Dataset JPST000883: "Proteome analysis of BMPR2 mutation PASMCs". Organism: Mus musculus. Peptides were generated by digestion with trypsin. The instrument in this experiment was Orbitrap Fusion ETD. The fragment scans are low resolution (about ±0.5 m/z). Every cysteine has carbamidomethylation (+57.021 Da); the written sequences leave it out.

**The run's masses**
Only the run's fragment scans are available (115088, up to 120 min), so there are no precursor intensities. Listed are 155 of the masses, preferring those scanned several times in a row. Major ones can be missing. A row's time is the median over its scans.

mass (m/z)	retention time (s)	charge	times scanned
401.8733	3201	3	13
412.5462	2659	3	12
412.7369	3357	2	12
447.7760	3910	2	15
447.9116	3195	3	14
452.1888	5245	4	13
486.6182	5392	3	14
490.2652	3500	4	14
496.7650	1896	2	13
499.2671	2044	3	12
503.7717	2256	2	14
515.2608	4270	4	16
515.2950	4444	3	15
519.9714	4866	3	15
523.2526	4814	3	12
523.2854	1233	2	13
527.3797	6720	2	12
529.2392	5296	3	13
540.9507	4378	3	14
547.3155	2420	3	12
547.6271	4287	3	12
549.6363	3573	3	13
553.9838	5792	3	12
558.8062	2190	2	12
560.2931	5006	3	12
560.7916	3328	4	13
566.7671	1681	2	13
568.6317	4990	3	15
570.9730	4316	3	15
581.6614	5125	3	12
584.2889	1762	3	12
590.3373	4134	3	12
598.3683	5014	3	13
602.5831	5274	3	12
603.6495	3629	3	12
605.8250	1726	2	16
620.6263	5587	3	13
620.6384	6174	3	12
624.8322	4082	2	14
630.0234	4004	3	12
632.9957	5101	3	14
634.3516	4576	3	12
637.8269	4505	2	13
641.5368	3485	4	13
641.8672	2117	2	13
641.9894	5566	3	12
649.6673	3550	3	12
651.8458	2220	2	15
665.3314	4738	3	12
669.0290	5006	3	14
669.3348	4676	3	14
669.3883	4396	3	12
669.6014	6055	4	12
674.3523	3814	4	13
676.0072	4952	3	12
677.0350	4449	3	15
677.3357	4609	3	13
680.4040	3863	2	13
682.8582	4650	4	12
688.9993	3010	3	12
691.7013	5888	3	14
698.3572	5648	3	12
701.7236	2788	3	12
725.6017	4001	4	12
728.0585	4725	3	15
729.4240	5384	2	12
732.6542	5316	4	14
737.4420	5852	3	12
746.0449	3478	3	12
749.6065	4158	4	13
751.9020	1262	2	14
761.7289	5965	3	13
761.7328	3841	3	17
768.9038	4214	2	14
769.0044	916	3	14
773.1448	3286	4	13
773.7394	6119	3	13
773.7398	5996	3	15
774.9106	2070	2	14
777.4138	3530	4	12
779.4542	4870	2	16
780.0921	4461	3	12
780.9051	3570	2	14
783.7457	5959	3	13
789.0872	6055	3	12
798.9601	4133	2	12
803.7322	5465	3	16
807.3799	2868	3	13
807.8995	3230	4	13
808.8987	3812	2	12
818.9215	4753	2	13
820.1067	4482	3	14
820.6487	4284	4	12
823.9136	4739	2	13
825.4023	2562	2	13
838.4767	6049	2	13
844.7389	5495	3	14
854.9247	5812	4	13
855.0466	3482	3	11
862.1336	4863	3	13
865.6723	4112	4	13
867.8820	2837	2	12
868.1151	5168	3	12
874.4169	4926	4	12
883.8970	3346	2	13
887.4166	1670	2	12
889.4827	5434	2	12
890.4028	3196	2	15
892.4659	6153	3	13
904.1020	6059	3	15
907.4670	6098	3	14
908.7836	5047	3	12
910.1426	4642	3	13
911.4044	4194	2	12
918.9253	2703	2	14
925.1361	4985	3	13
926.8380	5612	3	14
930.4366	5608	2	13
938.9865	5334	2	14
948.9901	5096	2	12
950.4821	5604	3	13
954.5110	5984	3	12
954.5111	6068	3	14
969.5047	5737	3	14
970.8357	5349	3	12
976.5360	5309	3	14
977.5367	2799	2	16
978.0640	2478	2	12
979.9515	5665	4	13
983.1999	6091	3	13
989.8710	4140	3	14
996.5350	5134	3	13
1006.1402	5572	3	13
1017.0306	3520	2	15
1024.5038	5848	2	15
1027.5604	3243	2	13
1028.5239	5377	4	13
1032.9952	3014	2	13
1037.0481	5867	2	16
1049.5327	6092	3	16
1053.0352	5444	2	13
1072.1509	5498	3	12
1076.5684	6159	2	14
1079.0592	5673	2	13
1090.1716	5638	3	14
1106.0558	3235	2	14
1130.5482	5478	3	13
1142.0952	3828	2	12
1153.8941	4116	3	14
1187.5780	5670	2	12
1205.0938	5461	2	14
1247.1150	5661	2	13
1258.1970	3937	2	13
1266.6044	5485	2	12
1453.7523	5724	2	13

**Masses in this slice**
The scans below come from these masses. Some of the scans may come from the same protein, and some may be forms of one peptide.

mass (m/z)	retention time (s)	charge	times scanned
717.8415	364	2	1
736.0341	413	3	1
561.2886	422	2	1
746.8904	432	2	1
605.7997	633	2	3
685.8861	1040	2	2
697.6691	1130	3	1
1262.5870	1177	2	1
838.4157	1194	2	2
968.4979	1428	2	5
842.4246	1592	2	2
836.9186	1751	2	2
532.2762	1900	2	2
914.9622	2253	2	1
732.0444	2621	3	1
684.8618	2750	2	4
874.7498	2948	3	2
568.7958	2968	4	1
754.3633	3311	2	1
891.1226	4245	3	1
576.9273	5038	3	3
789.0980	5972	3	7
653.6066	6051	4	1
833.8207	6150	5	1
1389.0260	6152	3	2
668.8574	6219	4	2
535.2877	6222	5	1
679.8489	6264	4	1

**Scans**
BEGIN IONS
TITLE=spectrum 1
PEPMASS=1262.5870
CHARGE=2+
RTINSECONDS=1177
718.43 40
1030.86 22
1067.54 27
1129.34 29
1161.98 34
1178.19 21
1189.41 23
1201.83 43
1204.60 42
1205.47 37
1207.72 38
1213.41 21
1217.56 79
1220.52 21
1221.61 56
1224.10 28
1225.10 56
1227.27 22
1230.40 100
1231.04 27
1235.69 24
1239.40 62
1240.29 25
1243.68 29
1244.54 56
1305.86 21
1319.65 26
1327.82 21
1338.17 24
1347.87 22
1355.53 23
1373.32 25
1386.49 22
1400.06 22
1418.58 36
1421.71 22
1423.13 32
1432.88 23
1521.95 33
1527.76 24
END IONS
Best candidate: unassigned

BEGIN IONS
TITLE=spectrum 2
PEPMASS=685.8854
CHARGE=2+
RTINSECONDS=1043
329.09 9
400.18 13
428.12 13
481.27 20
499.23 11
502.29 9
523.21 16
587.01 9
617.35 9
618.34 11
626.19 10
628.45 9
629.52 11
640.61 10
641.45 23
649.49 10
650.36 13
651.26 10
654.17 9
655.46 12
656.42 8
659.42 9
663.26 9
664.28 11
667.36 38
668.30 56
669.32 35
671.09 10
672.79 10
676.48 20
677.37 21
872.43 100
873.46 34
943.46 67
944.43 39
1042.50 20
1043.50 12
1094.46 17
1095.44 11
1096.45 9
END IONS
Best candidate: GSALVAPASDKVQK (confident)
Protein: Vitamin K-dependent gamma-carboxylase (Ggcx, Q9QYC7)
Interpreted peaks: y4 (502.29), y5 (617.35), y8 (872.43), y9 (943.46), y10 (1042.50), b4 (329.09), b5 (428.12), b6 (499.23), b8 (667.36), b6-H2O (481.27), a5 (400.18), y8 iso1 (873.46), y9 iso1 (944.43), y10 iso1 (1043.50)

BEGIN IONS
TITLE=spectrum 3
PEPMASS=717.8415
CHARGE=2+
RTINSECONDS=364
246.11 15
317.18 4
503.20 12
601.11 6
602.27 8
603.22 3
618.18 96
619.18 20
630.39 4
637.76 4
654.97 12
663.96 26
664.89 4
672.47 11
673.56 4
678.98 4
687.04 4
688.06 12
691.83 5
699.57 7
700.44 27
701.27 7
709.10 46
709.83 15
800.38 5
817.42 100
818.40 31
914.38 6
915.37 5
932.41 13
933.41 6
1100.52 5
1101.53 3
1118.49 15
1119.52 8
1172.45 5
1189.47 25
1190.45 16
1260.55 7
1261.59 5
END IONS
Best candidate: CRGEDSKVQEAR (confident)
Protein: Phospholipid phosphatase 3 (Plpp3, Q99JY8)
Interpreted peaks: y2 (246.11), y5 (602.27), y7 (817.42), y10 (1118.49), y11++ (637.76), b2 (317.18), b5 (618.18), b10 (1189.47), b11 (1260.55), y7-NH3 (800.38), y10-H2O (1100.52), b5-NH3 (601.11), b6-NH3 (688.06), b10-NH3 (1172.45), b4 or y4 (503.20), y8 or b8 (932.41), prec-H2O++ (709.10), prec-NH3++ (709.83), y5 iso1 (603.22), b5 iso1 (619.18), y7 iso1 (818.40), y10 iso1 (1119.52), b10 iso1 (1190.45), b11 iso1 (1261.59)

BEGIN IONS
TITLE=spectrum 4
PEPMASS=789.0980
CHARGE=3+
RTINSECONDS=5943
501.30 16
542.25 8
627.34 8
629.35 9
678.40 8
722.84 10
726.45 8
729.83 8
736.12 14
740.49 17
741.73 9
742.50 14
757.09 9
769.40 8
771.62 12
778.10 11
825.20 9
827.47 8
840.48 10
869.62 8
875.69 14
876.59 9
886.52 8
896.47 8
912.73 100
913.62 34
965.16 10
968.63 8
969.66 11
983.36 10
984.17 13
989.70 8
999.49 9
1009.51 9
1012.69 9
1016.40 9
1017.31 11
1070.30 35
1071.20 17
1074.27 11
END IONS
Best candidate: LSDPVDLGVISDWLLLQTPQR (fairly confident)
Protein: Low affinity immunoglobulin gamma Fc region receptor III (Fcgr3, P08508)
Interpreted peaks: y4 (501.30), y5 (629.35), y6 (742.50), y8 (968.63), b6 (627.34), b7 (740.49), b9 (896.47), b10 (1009.51)

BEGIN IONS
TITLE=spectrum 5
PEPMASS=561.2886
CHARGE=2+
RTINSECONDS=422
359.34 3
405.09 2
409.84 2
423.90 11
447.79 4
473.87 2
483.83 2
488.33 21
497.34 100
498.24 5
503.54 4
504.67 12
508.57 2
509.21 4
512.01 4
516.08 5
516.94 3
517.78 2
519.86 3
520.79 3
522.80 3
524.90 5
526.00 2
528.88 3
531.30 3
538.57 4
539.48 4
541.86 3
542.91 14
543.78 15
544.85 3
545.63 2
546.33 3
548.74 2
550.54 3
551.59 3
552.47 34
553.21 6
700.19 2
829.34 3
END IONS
Best candidate: EEHTQPKPR (doubtful) or RRQFEEEK (doubtful)
Protein: LIM domain and actin-binding protein 1 (Lima1, Q9ERG0), if the peptide is right
Interpreted peaks (top candidate): y4 (497.34), prec-H2O++ (552.47), y4 iso1 (498.24)

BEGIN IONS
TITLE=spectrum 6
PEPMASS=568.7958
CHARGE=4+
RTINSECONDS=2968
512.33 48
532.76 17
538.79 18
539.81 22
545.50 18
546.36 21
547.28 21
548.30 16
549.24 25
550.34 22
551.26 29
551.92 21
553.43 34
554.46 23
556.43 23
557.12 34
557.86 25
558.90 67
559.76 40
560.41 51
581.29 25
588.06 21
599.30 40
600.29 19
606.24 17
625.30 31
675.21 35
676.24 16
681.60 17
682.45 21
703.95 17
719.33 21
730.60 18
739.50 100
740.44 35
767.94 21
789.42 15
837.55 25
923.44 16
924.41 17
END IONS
Best candidate: REILSPVDIIDRNNHHNMV (confident)
Protein: Phospholipid phosphatase 3 (Plpp3, Q99JY8)
Interpreted peaks: y10++ (625.30), y12++ (739.50), y14++ (837.55), y14+++ (558.90), b5 (599.30), b5-H2O (581.29), b4 or b9++ (512.33), b5 iso1 (600.29)

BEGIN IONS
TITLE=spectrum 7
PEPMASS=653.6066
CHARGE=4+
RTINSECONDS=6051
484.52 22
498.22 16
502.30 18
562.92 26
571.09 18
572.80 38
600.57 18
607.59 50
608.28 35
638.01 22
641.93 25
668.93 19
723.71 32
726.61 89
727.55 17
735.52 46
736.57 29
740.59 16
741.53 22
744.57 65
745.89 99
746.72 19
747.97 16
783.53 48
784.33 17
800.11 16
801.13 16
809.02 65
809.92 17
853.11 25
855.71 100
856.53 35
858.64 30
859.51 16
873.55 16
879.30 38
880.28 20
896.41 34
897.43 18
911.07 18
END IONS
Best candidate: no confident match

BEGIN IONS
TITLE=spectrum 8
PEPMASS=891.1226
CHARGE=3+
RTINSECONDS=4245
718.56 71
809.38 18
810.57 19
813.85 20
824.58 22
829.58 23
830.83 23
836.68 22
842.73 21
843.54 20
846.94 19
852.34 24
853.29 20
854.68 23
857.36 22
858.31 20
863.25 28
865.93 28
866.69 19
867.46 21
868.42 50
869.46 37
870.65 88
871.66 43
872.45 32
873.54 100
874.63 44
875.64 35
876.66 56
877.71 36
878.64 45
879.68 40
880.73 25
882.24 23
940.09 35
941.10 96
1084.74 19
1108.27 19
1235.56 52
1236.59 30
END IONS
Best candidate: ALSAILDIEHGDPKENVLGSAFDMK via the M+1 peak (tentative)
Protein: Platelet-activating factor acetylhydrolase (Pla2g7, Q60963), if the peptide is right
Interpreted peaks: y8 (868.42), y13++ (718.56), y20++ (1108.27), y23+++ (829.58), b12 (1235.56), b16++ (852.34), b12 iso1 (1236.59)

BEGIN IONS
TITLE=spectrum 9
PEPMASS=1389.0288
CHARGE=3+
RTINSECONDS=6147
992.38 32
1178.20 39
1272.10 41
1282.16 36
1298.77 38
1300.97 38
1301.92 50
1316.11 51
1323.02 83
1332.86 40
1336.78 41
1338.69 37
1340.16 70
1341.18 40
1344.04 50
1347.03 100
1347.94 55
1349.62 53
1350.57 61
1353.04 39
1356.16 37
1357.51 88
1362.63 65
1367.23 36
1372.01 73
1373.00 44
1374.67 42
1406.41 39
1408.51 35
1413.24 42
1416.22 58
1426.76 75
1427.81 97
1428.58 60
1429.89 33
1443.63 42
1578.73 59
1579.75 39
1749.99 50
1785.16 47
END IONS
Best candidate: QNLLQAAGNVGQASGELLQQIGESDTDPHFQDVLMQLAK via the M+1 peak (tentative)
Protein: Talin-1 (Tln1, P26039), if the peptide is right
Interpreted peaks: y12 (1426.76), y29++ (1578.73)

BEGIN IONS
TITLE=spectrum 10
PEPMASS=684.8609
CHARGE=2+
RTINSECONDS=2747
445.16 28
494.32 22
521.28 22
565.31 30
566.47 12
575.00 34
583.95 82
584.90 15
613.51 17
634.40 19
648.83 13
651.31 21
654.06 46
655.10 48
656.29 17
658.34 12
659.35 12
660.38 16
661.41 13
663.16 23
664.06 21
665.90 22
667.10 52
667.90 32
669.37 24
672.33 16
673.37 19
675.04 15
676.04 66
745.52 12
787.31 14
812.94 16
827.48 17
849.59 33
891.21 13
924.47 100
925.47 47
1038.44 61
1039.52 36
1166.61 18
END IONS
Best candidate: TTQNPYVAALYK (confident)
Protein: Phospholipid phosphatase 3 (Plpp3, Q99JY8)
Interpreted peaks: y4 (494.32), y5 (565.31), y7 (827.48), y8 (924.47), y9 (1038.44), y10 (1166.61), y10++ (583.95), y11++ (634.40), b4 (445.16), b7-NH3 (787.31), prec-H2O++ (676.04), y5 iso1 (566.47), y8 iso1 (925.47), y9 iso1 (1039.52)

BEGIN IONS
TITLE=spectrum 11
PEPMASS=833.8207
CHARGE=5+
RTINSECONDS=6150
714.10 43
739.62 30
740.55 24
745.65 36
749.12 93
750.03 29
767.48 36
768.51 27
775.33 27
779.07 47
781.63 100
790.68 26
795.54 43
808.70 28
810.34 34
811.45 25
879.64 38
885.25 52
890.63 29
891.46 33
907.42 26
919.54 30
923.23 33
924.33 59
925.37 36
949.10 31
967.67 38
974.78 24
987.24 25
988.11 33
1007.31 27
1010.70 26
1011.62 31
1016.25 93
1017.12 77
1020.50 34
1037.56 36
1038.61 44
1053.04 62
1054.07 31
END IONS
Best candidate: QNLLQAAGNVGQASGELLQQIGESDTDPHFQDVLMQLAK via the M+1 peak (doubtful) or LLQQMLKPGSDPEEGDEALKYYANHTAQIEIVRHDR (doubtful)
Protein: Talin-1 (Tln1, P26039), if the peptide is right
Interpreted peaks (top candidate): no ion series assigned

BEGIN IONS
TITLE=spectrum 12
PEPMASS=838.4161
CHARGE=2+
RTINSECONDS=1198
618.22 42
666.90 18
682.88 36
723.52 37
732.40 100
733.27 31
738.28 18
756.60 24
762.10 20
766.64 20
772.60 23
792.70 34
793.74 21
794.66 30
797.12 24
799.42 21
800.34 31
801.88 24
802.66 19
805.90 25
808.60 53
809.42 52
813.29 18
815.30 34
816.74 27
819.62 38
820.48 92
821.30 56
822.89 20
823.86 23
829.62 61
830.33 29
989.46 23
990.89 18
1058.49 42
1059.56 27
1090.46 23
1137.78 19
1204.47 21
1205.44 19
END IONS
Best candidate: VIVCNTKQDNNWGK (confident)
Protein: Galectin-3 (Lgals3, P16110)
Interpreted peaks: y5 (618.22), y8 (989.46), y9 (1090.46), y10 (1204.47), y11++ (682.88), y12++ (732.40), b7 (815.30), b9 (1058.49), prec-H2O++ (829.62), b9 iso1 (1059.56), y10 iso1 (1205.44)

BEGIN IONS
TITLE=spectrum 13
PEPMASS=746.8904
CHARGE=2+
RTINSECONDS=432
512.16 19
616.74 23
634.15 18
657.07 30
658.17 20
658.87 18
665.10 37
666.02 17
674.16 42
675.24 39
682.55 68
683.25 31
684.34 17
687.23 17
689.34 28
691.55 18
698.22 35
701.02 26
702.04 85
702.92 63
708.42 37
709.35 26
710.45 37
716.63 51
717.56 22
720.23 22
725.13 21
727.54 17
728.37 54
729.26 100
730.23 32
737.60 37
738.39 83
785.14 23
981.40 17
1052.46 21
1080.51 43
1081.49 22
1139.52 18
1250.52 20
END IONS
Best candidate: KPQSSEQPVVHEK (confident)
Protein: Calpastatin (Cast, P51125)
Interpreted peaks: y4 (512.16), y6 (708.42), y9 (1052.46), y10 (1139.52), y11++ (634.15), y12++ (683.25), b6 (657.07), b7 (785.14), b9 (981.40), b10 (1080.51), y11-NH3 (1250.52), prec-H2O++ (737.60), b10 iso1 (1081.49)

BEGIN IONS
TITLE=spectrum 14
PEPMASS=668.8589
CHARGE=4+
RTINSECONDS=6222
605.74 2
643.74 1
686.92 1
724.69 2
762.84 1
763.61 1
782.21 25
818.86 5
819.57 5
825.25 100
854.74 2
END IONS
Best candidate: SLEGDLEDLKDQIAQLEASLSAAKK (fairly confident)
Protein: Lamin-B1 (Lmnb1, P14733)
Interpreted peaks: y20+++ (724.69), y22+++ (782.21), y23+++ (825.25), b15-H2O++ (819.57)

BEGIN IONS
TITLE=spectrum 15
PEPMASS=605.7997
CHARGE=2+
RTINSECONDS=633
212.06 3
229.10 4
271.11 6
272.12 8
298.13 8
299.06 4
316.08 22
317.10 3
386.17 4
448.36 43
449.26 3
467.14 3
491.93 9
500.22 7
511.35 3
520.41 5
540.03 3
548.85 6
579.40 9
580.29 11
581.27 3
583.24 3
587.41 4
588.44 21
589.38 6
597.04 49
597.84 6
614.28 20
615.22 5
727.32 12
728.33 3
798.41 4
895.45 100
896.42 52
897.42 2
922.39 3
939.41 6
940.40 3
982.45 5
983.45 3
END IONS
Best candidate: NGGSPALNNNPR (confident)
Protein: Phospholipid phosphatase 3 (Plpp3, Q99JY8)
Interpreted peaks: y2 (272.12), y3 (386.17), y4 (500.22), y5 (614.28), y6 (727.32), y7 (798.41), y8 (895.45), y8++ (448.36), y9 (982.45), y9++ (491.93), y10++ (520.41), y11++ (548.85), b3 (229.10), b4 (316.08), b10 (939.41), b3-NH3 (212.06), b4-H2O (298.13), b6-NH3 (467.14), b7-H2O (579.40), b7-NH3 (580.29), b10-NH3 (922.39), prec-H2O++ (597.04), b7-NH3 iso1 (581.27), y5 iso1 (615.22), y6 iso1 (728.33), y8 iso1 (896.42), b10 iso1 (940.40), y9 iso1 (983.45)

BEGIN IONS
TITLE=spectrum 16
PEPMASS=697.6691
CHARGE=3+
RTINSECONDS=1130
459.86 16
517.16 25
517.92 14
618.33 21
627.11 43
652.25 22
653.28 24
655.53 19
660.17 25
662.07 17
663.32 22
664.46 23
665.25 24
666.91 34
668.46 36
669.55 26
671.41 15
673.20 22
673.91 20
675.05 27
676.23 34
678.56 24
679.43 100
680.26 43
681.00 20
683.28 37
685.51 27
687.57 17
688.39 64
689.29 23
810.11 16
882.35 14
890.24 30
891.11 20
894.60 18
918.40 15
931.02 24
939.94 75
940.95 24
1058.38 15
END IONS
Relative to scan 12, the neutral mass is about 415.17 Da heavier. Shared peaks include that scan's b9. Moved by the same mass, divided by the ion's charge: that scan's y11++ to 890.24 (y14++ here), y12++ to 939.94 (y15++ here).
Best candidate: VIVCNTKQDN(+0.98)NWGKEER (leaning) or VIVCNTKQ(+0.98)DNNWGKEER (doubtful) or VIVCN(+0.98)TKQDNNWGKEER (doubtful)
Protein: Galectin-3 (Lgals3, P16110)
Interpreted peaks (top candidate): y5 (618.33), y7 (918.40), y7++ (459.86), y8++ (517.16), y14++ (890.24), y15++ (939.94), y15+++ (627.11), b9 (1058.38), b15++ (894.60)

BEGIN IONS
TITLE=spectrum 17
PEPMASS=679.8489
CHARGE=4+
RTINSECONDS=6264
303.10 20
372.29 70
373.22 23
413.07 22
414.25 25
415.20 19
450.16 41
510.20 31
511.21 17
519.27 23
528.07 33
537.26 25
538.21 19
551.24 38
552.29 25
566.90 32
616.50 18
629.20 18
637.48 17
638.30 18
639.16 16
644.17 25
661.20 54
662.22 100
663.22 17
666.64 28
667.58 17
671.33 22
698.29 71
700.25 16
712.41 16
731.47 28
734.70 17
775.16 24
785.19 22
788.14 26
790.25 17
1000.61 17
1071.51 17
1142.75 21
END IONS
Best candidate: (+42.01)-AAETLTELEAAIETVVSTFFTFAGR (confident)
Protein: Protein S100-A13 (S100a13, P97352)
Interpreted peaks: y3 (303.10), y4 (450.16), y5 (551.24), y6 (698.29), y10++ (566.90), y11++ (616.50), y13++ (731.47), y14++ (788.14), b5 (528.07), b6 (629.20), b10 (1071.51), b5-H2O (510.20)

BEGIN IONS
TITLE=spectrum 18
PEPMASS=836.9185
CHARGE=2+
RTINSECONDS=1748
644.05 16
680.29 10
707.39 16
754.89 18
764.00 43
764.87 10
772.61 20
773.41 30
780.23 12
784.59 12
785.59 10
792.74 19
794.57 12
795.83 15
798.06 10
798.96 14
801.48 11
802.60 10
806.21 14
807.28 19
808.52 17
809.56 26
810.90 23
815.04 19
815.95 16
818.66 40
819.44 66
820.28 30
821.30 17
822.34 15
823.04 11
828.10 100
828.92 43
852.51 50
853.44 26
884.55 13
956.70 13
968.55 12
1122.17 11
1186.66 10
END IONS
Best candidate: EGAETFADHREGILK (fairly confident)
Protein: Talin-1 (Tln1, P26039)
Interpreted peaks: y7 (852.51), y11++ (644.05), y14++ (772.61), b14++ (764.00), prec-H2O++ (828.10), y7 iso1 (853.44)

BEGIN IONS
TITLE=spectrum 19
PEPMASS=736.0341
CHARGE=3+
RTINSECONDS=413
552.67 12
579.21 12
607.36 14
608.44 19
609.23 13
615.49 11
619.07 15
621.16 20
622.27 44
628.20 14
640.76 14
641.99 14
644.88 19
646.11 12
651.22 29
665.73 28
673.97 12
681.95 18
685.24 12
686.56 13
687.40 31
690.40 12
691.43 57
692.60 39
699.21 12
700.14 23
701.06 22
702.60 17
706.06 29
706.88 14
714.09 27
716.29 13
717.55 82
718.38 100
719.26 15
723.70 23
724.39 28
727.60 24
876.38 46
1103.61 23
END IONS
Best candidate: HTQEHVNEKNIGSSSKPGEK (tentative)
Protein: Calpastatin (Cast, P51125), if the peptide is right
Interpreted peaks: y9 (876.38), b11++ (665.73), b19+++ (687.40), y11++ or b9++ (552.67), y11 or b9 (1103.61)

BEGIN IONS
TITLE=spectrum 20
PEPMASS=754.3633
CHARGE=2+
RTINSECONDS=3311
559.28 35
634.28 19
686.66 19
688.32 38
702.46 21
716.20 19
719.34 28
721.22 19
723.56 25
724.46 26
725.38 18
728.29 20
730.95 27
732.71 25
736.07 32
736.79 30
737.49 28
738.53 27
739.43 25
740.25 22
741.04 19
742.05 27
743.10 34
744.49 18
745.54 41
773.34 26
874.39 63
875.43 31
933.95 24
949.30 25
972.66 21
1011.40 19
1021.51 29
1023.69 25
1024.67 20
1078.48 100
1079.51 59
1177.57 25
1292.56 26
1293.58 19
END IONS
Best candidate: SQDVGFWEGEVVR (confident)
Protein: LIM domain and actin-binding protein 1 (Lima1, Q9ERG0)
Interpreted peaks: y5 (559.28), y6 (688.32), y7 (874.39), y8 (1021.51), y9 (1078.48), y10 (1177.57), y11 (1292.56), b6 (634.28), b8 (949.30), prec-H2O++ (745.54), y7 iso1 (875.43), y9 iso1 (1079.51), y11 iso1 (1293.58)

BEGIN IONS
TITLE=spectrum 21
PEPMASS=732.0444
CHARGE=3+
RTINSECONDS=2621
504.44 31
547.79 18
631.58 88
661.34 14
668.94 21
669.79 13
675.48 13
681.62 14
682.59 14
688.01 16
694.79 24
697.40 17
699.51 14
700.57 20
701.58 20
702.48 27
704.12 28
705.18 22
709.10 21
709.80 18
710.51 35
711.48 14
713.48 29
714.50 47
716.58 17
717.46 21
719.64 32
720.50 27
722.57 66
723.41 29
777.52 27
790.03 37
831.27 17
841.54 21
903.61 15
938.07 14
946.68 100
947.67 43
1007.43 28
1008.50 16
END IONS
Best candidate: GMIPLKGSTLTSPCQDFGKR via the M+1 peak (fairly confident)
Protein: Pleckstrin (Plek, Q9JHK5)
Interpreted peaks: y8 (1007.43), y8++ (504.44), y9++ (547.79), y15++ (841.54), y17++ (946.68), y17+++ (631.58), b7 (697.40), b14++ (722.57), y14++ or b15-H2O++ (777.52), y8 iso1 (1008.50)

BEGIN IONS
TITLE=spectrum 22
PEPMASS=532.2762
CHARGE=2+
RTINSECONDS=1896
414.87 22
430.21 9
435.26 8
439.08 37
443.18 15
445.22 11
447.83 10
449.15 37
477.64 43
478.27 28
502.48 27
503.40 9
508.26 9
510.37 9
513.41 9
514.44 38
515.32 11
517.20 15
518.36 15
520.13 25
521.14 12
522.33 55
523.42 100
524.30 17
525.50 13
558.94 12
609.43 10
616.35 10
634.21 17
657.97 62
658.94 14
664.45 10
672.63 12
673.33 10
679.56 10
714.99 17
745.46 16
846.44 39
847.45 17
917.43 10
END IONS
Best candidate: GCTSEVGLLK (confident)
Protein: Transmembrane protein 45A (Tmem45a, Q60774)
Interpreted peaks: y4 (430.21), y7 (745.46), y8 (846.44), b6 (634.21), b9 (917.43), b5-H2O (517.20), prec-H2O++ (523.42), y8 iso1 (847.45)

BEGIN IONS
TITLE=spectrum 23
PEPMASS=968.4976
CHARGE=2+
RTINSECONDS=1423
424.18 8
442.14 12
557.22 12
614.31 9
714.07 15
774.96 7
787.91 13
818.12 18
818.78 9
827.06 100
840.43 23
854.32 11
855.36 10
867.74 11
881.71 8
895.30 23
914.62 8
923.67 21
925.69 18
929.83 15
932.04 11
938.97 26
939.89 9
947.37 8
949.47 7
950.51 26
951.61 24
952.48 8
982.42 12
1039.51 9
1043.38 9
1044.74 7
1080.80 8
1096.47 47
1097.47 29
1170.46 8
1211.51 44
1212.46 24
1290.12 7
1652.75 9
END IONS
Compared with scan 15, this peptide measures about 725.40 Da heavier. Shared peaks include scan 15's y5, y8 and y9.
Best candidate: AIVPESKN(+0.98)GGSPALNNNPR (confident)
Protein: Phospholipid phosphatase 3 (Plpp3, Q99JY8)
Interpreted peaks: y5 (614.31), y8 (895.30), y9 (982.42), y10 (1039.51), y11 (1096.47), y12 (1211.51), y14++ (714.07), y16 (1652.75), y16++ (827.06), b8 (840.43), y11 iso1 (1097.47), y12 iso1 (1212.46)

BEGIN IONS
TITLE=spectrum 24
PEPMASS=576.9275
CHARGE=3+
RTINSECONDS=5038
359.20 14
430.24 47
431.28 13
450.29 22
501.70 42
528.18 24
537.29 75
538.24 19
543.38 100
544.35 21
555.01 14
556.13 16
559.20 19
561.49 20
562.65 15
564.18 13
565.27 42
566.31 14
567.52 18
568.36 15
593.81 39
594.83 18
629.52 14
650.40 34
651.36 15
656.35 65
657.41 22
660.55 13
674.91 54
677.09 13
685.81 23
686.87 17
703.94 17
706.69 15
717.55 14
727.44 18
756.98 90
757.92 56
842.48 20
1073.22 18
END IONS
Best candidate: IMCHDDDDKDPVLR (fairly confident)
Protein: DENN domain-containing protein 5A (Dennd5a, Q6PAL8)
Interpreted peaks: y6 (727.44), y7 (842.48), b8++ (501.70)

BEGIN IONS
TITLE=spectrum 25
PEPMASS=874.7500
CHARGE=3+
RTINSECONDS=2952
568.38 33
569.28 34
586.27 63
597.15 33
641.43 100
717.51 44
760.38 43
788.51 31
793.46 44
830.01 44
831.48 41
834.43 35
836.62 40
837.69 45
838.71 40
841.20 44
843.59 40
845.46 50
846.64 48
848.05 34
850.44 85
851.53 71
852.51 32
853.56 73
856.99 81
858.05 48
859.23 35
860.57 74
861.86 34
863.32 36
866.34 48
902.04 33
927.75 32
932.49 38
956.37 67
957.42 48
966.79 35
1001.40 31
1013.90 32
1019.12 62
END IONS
Best candidate: NISGTLPGQPVAQDPSGTAAYAYQES (tentative)
Protein: Mechanosensitive cation channel TMEM63A (Tmem63a, Q91YT8), if the peptide is right
Interpreted peaks: y5 (597.15), y6 (760.38), y7 (831.48), b6 (586.27), b21++ (1013.90)

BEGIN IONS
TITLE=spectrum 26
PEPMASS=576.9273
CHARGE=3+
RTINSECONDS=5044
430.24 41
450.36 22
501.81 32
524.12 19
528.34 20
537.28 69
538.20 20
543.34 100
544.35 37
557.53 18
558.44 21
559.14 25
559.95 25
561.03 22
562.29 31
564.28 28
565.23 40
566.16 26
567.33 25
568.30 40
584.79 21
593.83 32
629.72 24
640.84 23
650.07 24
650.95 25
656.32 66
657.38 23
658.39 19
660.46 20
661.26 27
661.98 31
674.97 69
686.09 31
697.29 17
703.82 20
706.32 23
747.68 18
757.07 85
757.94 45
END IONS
Best candidate: IMCHDDDDKDPVLR (fairly confident)
Protein: DENN domain-containing protein 5A (Dennd5a, Q6PAL8)
Interpreted peaks: b8++ (501.81)

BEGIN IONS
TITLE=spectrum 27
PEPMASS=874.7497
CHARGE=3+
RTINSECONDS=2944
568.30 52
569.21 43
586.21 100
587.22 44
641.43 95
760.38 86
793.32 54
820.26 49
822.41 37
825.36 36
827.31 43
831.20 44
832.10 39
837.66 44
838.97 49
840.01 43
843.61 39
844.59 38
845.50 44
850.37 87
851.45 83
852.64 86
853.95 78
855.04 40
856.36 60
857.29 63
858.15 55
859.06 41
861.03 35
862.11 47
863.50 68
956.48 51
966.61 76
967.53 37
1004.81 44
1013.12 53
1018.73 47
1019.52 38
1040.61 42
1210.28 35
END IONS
Best candidate: NISGTLPGQPVAQDPSGTAAYAYQES (tentative)
Protein: Mechanosensitive cation channel TMEM63A (Tmem63a, Q91YT8), if the peptide is right
Interpreted peaks: y6 (760.38), y7 (831.20), b6 (586.21), b18++ (861.03), b6 iso1 (587.22)

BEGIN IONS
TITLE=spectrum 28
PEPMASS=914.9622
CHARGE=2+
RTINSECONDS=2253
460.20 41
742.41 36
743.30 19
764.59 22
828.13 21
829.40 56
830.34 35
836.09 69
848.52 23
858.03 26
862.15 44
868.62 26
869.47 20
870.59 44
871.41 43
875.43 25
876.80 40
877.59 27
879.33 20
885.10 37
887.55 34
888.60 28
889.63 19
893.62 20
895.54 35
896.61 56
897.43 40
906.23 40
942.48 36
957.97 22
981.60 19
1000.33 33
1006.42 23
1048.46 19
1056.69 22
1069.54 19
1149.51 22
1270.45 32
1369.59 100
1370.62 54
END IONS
Best candidate: (+42.01)-MQSYKYDKAIVPESK (confident)
Protein: Phospholipid phosphatase 3 (Plpp3, Q99JY8)
Interpreted peaks: y4 (460.20), y8 (871.41), y10 (1149.51), y13++ (764.59), b10 (1270.45), b11 (1369.59), prec-H2O++ (906.23), b11 iso1 (1370.62)

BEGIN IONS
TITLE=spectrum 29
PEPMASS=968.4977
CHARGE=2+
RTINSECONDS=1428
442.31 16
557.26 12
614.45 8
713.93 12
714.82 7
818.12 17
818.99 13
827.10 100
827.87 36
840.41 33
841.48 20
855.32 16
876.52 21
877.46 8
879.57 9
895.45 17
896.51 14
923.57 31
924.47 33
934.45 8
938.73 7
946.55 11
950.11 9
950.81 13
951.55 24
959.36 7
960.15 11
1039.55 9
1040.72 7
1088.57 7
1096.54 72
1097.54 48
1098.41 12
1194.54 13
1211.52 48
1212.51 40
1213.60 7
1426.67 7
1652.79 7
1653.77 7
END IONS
The same precursor as scan 23 and at about the same time. Shared peaks include scan 23's y5, y8, y10, y11, y12, y14++, y16 and y16++.
Best candidate: AIVPESKN(+0.98)GGSPALNNNPR (fairly confident)
Protein: Phospholipid phosphatase 3 (Plpp3, Q99JY8)
Interpreted peaks: y5 (614.45), y8 (895.45), y10 (1039.55), y11 (1096.54), y12 (1211.52), y14 (1426.67), y14++ (713.93), y16 (1652.79), y16++ (827.10), y17++ (876.52), b8 (840.41), y12-NH3 (1194.54), y16-H2O++ (818.12), b9-H2O (879.57), prec-H2O++ (959.36), b8 iso1 (841.48), y10 iso1 (1040.72), y11 iso1 (1097.54), y12 iso1 (1212.51), y16 iso1 (1653.77)

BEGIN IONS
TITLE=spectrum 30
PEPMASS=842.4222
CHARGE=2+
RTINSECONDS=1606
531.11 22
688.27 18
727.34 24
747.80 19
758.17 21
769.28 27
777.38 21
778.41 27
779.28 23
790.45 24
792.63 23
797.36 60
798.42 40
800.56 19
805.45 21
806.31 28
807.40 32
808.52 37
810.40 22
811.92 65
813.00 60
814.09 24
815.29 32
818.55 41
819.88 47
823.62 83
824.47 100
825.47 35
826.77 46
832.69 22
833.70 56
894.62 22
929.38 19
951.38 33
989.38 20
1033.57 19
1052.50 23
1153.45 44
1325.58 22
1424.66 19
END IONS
Best candidate: KMVGDTTGAQAFASTAK (confident)
Protein: Interferon-induced transmembrane protein 1 (Ifitm1, Q9D103)
Interpreted peaks: y8 (823.62), y9 (894.62), y10 (951.38), y11 (1052.50), y12 (1153.45), y14 (1325.58), y15 (1424.66), y16++ (778.41), b5 (531.11), b8 (790.45), b10 (989.38), y8-H2O (805.45), y8-NH3 (806.31), b16++ or y16-H2O++ (769.28), prec-H2O++ (833.70)

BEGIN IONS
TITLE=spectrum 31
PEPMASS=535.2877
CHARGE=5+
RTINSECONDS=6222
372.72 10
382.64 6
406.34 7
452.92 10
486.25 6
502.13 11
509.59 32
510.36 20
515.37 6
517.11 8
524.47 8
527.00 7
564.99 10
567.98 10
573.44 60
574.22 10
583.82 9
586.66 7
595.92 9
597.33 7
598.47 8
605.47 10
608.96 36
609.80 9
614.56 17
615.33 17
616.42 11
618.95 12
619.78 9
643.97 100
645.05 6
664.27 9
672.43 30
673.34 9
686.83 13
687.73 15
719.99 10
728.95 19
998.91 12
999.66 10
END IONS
Best candidate: SLEGDLEDLKDQIAQLEASLSAAKK (confident)
Protein: Lamin-B1 (Lmnb1, P14733)
Interpreted peaks: y9++ (452.92), y10++ (509.59), y11++ (573.44), y12++ (608.96), y12+++ (406.34), y16+++ (567.98), y17+++ (605.47), y18+++ (643.97), y19+++ (686.83), b5 (502.13), b6 (615.33), b12++ (672.43), b13++ (728.95), y5-H2O (486.25), y10-H2O (999.66), b6-H2O (597.33), b13-H2O++ (719.99)

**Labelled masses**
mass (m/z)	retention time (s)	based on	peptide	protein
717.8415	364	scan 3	CRGEDSKVQEAR	Plpp3
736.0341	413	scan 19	HTQEHVNEKNIGSSSKPGEK (uncertain)	Cast, if the peptide is right
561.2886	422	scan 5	EEHTQPKPR (only a guess)	Lima1, if the peptide is right
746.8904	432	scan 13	KPQSSEQPVVHEK	Cast
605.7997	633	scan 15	NGGSPALNNNPR	Plpp3
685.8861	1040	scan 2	GSALVAPASDKVQK	Ggcx
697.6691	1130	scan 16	VIVCNTKQDN(+0.98)NWGKEER (site uncertain)	Lgals3
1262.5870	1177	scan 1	not assigned	-
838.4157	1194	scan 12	VIVCNTKQDNNWGK	Lgals3
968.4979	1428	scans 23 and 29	AIVPESKN(+0.98)GGSPALNNNPR	Plpp3
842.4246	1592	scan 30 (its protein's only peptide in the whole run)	KMVGDTTGAQAFASTAK	Ifitm1 (rests on one peptide)
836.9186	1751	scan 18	EGAETFADHREGILK	Tln1
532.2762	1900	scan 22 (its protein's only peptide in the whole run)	GCTSEVGLLK	Tmem45a (rests on one peptide)
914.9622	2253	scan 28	(+42.01)-MQSYKYDKAIVPESK	Plpp3
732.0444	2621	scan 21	GMIPLKGSTLTSPCQDFGKR via the M+1 peak	Plek
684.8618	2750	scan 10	TTQNPYVAALYK	Plpp3
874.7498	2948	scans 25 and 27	NISGTLPGQPVAQDPSGTAAYAYQES (uncertain)	Tmem63a, if the peptide is right
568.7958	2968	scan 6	REILSPVDIIDRNNHHNMV	Plpp3
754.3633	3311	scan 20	SQDVGFWEGEVVR	Lima1
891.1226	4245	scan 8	ALSAILDIEHGDPKENVLGSAFDMK via the M+1 peak (only a guess)	Pla2g7, if the peptide is right
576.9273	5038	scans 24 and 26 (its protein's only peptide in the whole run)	IMCHDDDDKDPVLR	Dennd5a (rests on one peptide)
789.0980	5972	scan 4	LSDPVDLGVISDWLLLQTPQR	Fcgr3
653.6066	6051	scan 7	not assigned	-
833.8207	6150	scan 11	QNLLQAAGNVGQASGELLQQIGESDTDPHFQDVLMQLAK via the M+1 peak (only a guess)	Tln1, if the peptide is right
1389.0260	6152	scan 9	QNLLQAAGNVGQASGELLQQIGESDTDPHFQDVLMQLAK via the M+1 peak (uncertain)	Tln1, if the peptide is right
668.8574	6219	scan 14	SLEGDLEDLKDQIAQLEASLSAAKK	Lmnb1
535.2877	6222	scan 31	SLEGDLEDLKDQIAQLEASLSAAKK	Lmnb1
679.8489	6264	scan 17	(+42.01)-AAETLTELEAAIETVVSTFFTFAGR	S100a13

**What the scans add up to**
- Scans 3, 6, 10, 15, 23, 28 and 29: 6 peptides of Phospholipid phosphatase 3 (Plpp3, Q99JY8). These scans cover residues 1-27, 118-129, 182-193 and 294-312 of its 312 residues.
- Scans 12 and 16: 2 peptides of Galectin-3 (Lgals3, P16110). These scans cover residues 184-200 of its 264 residues.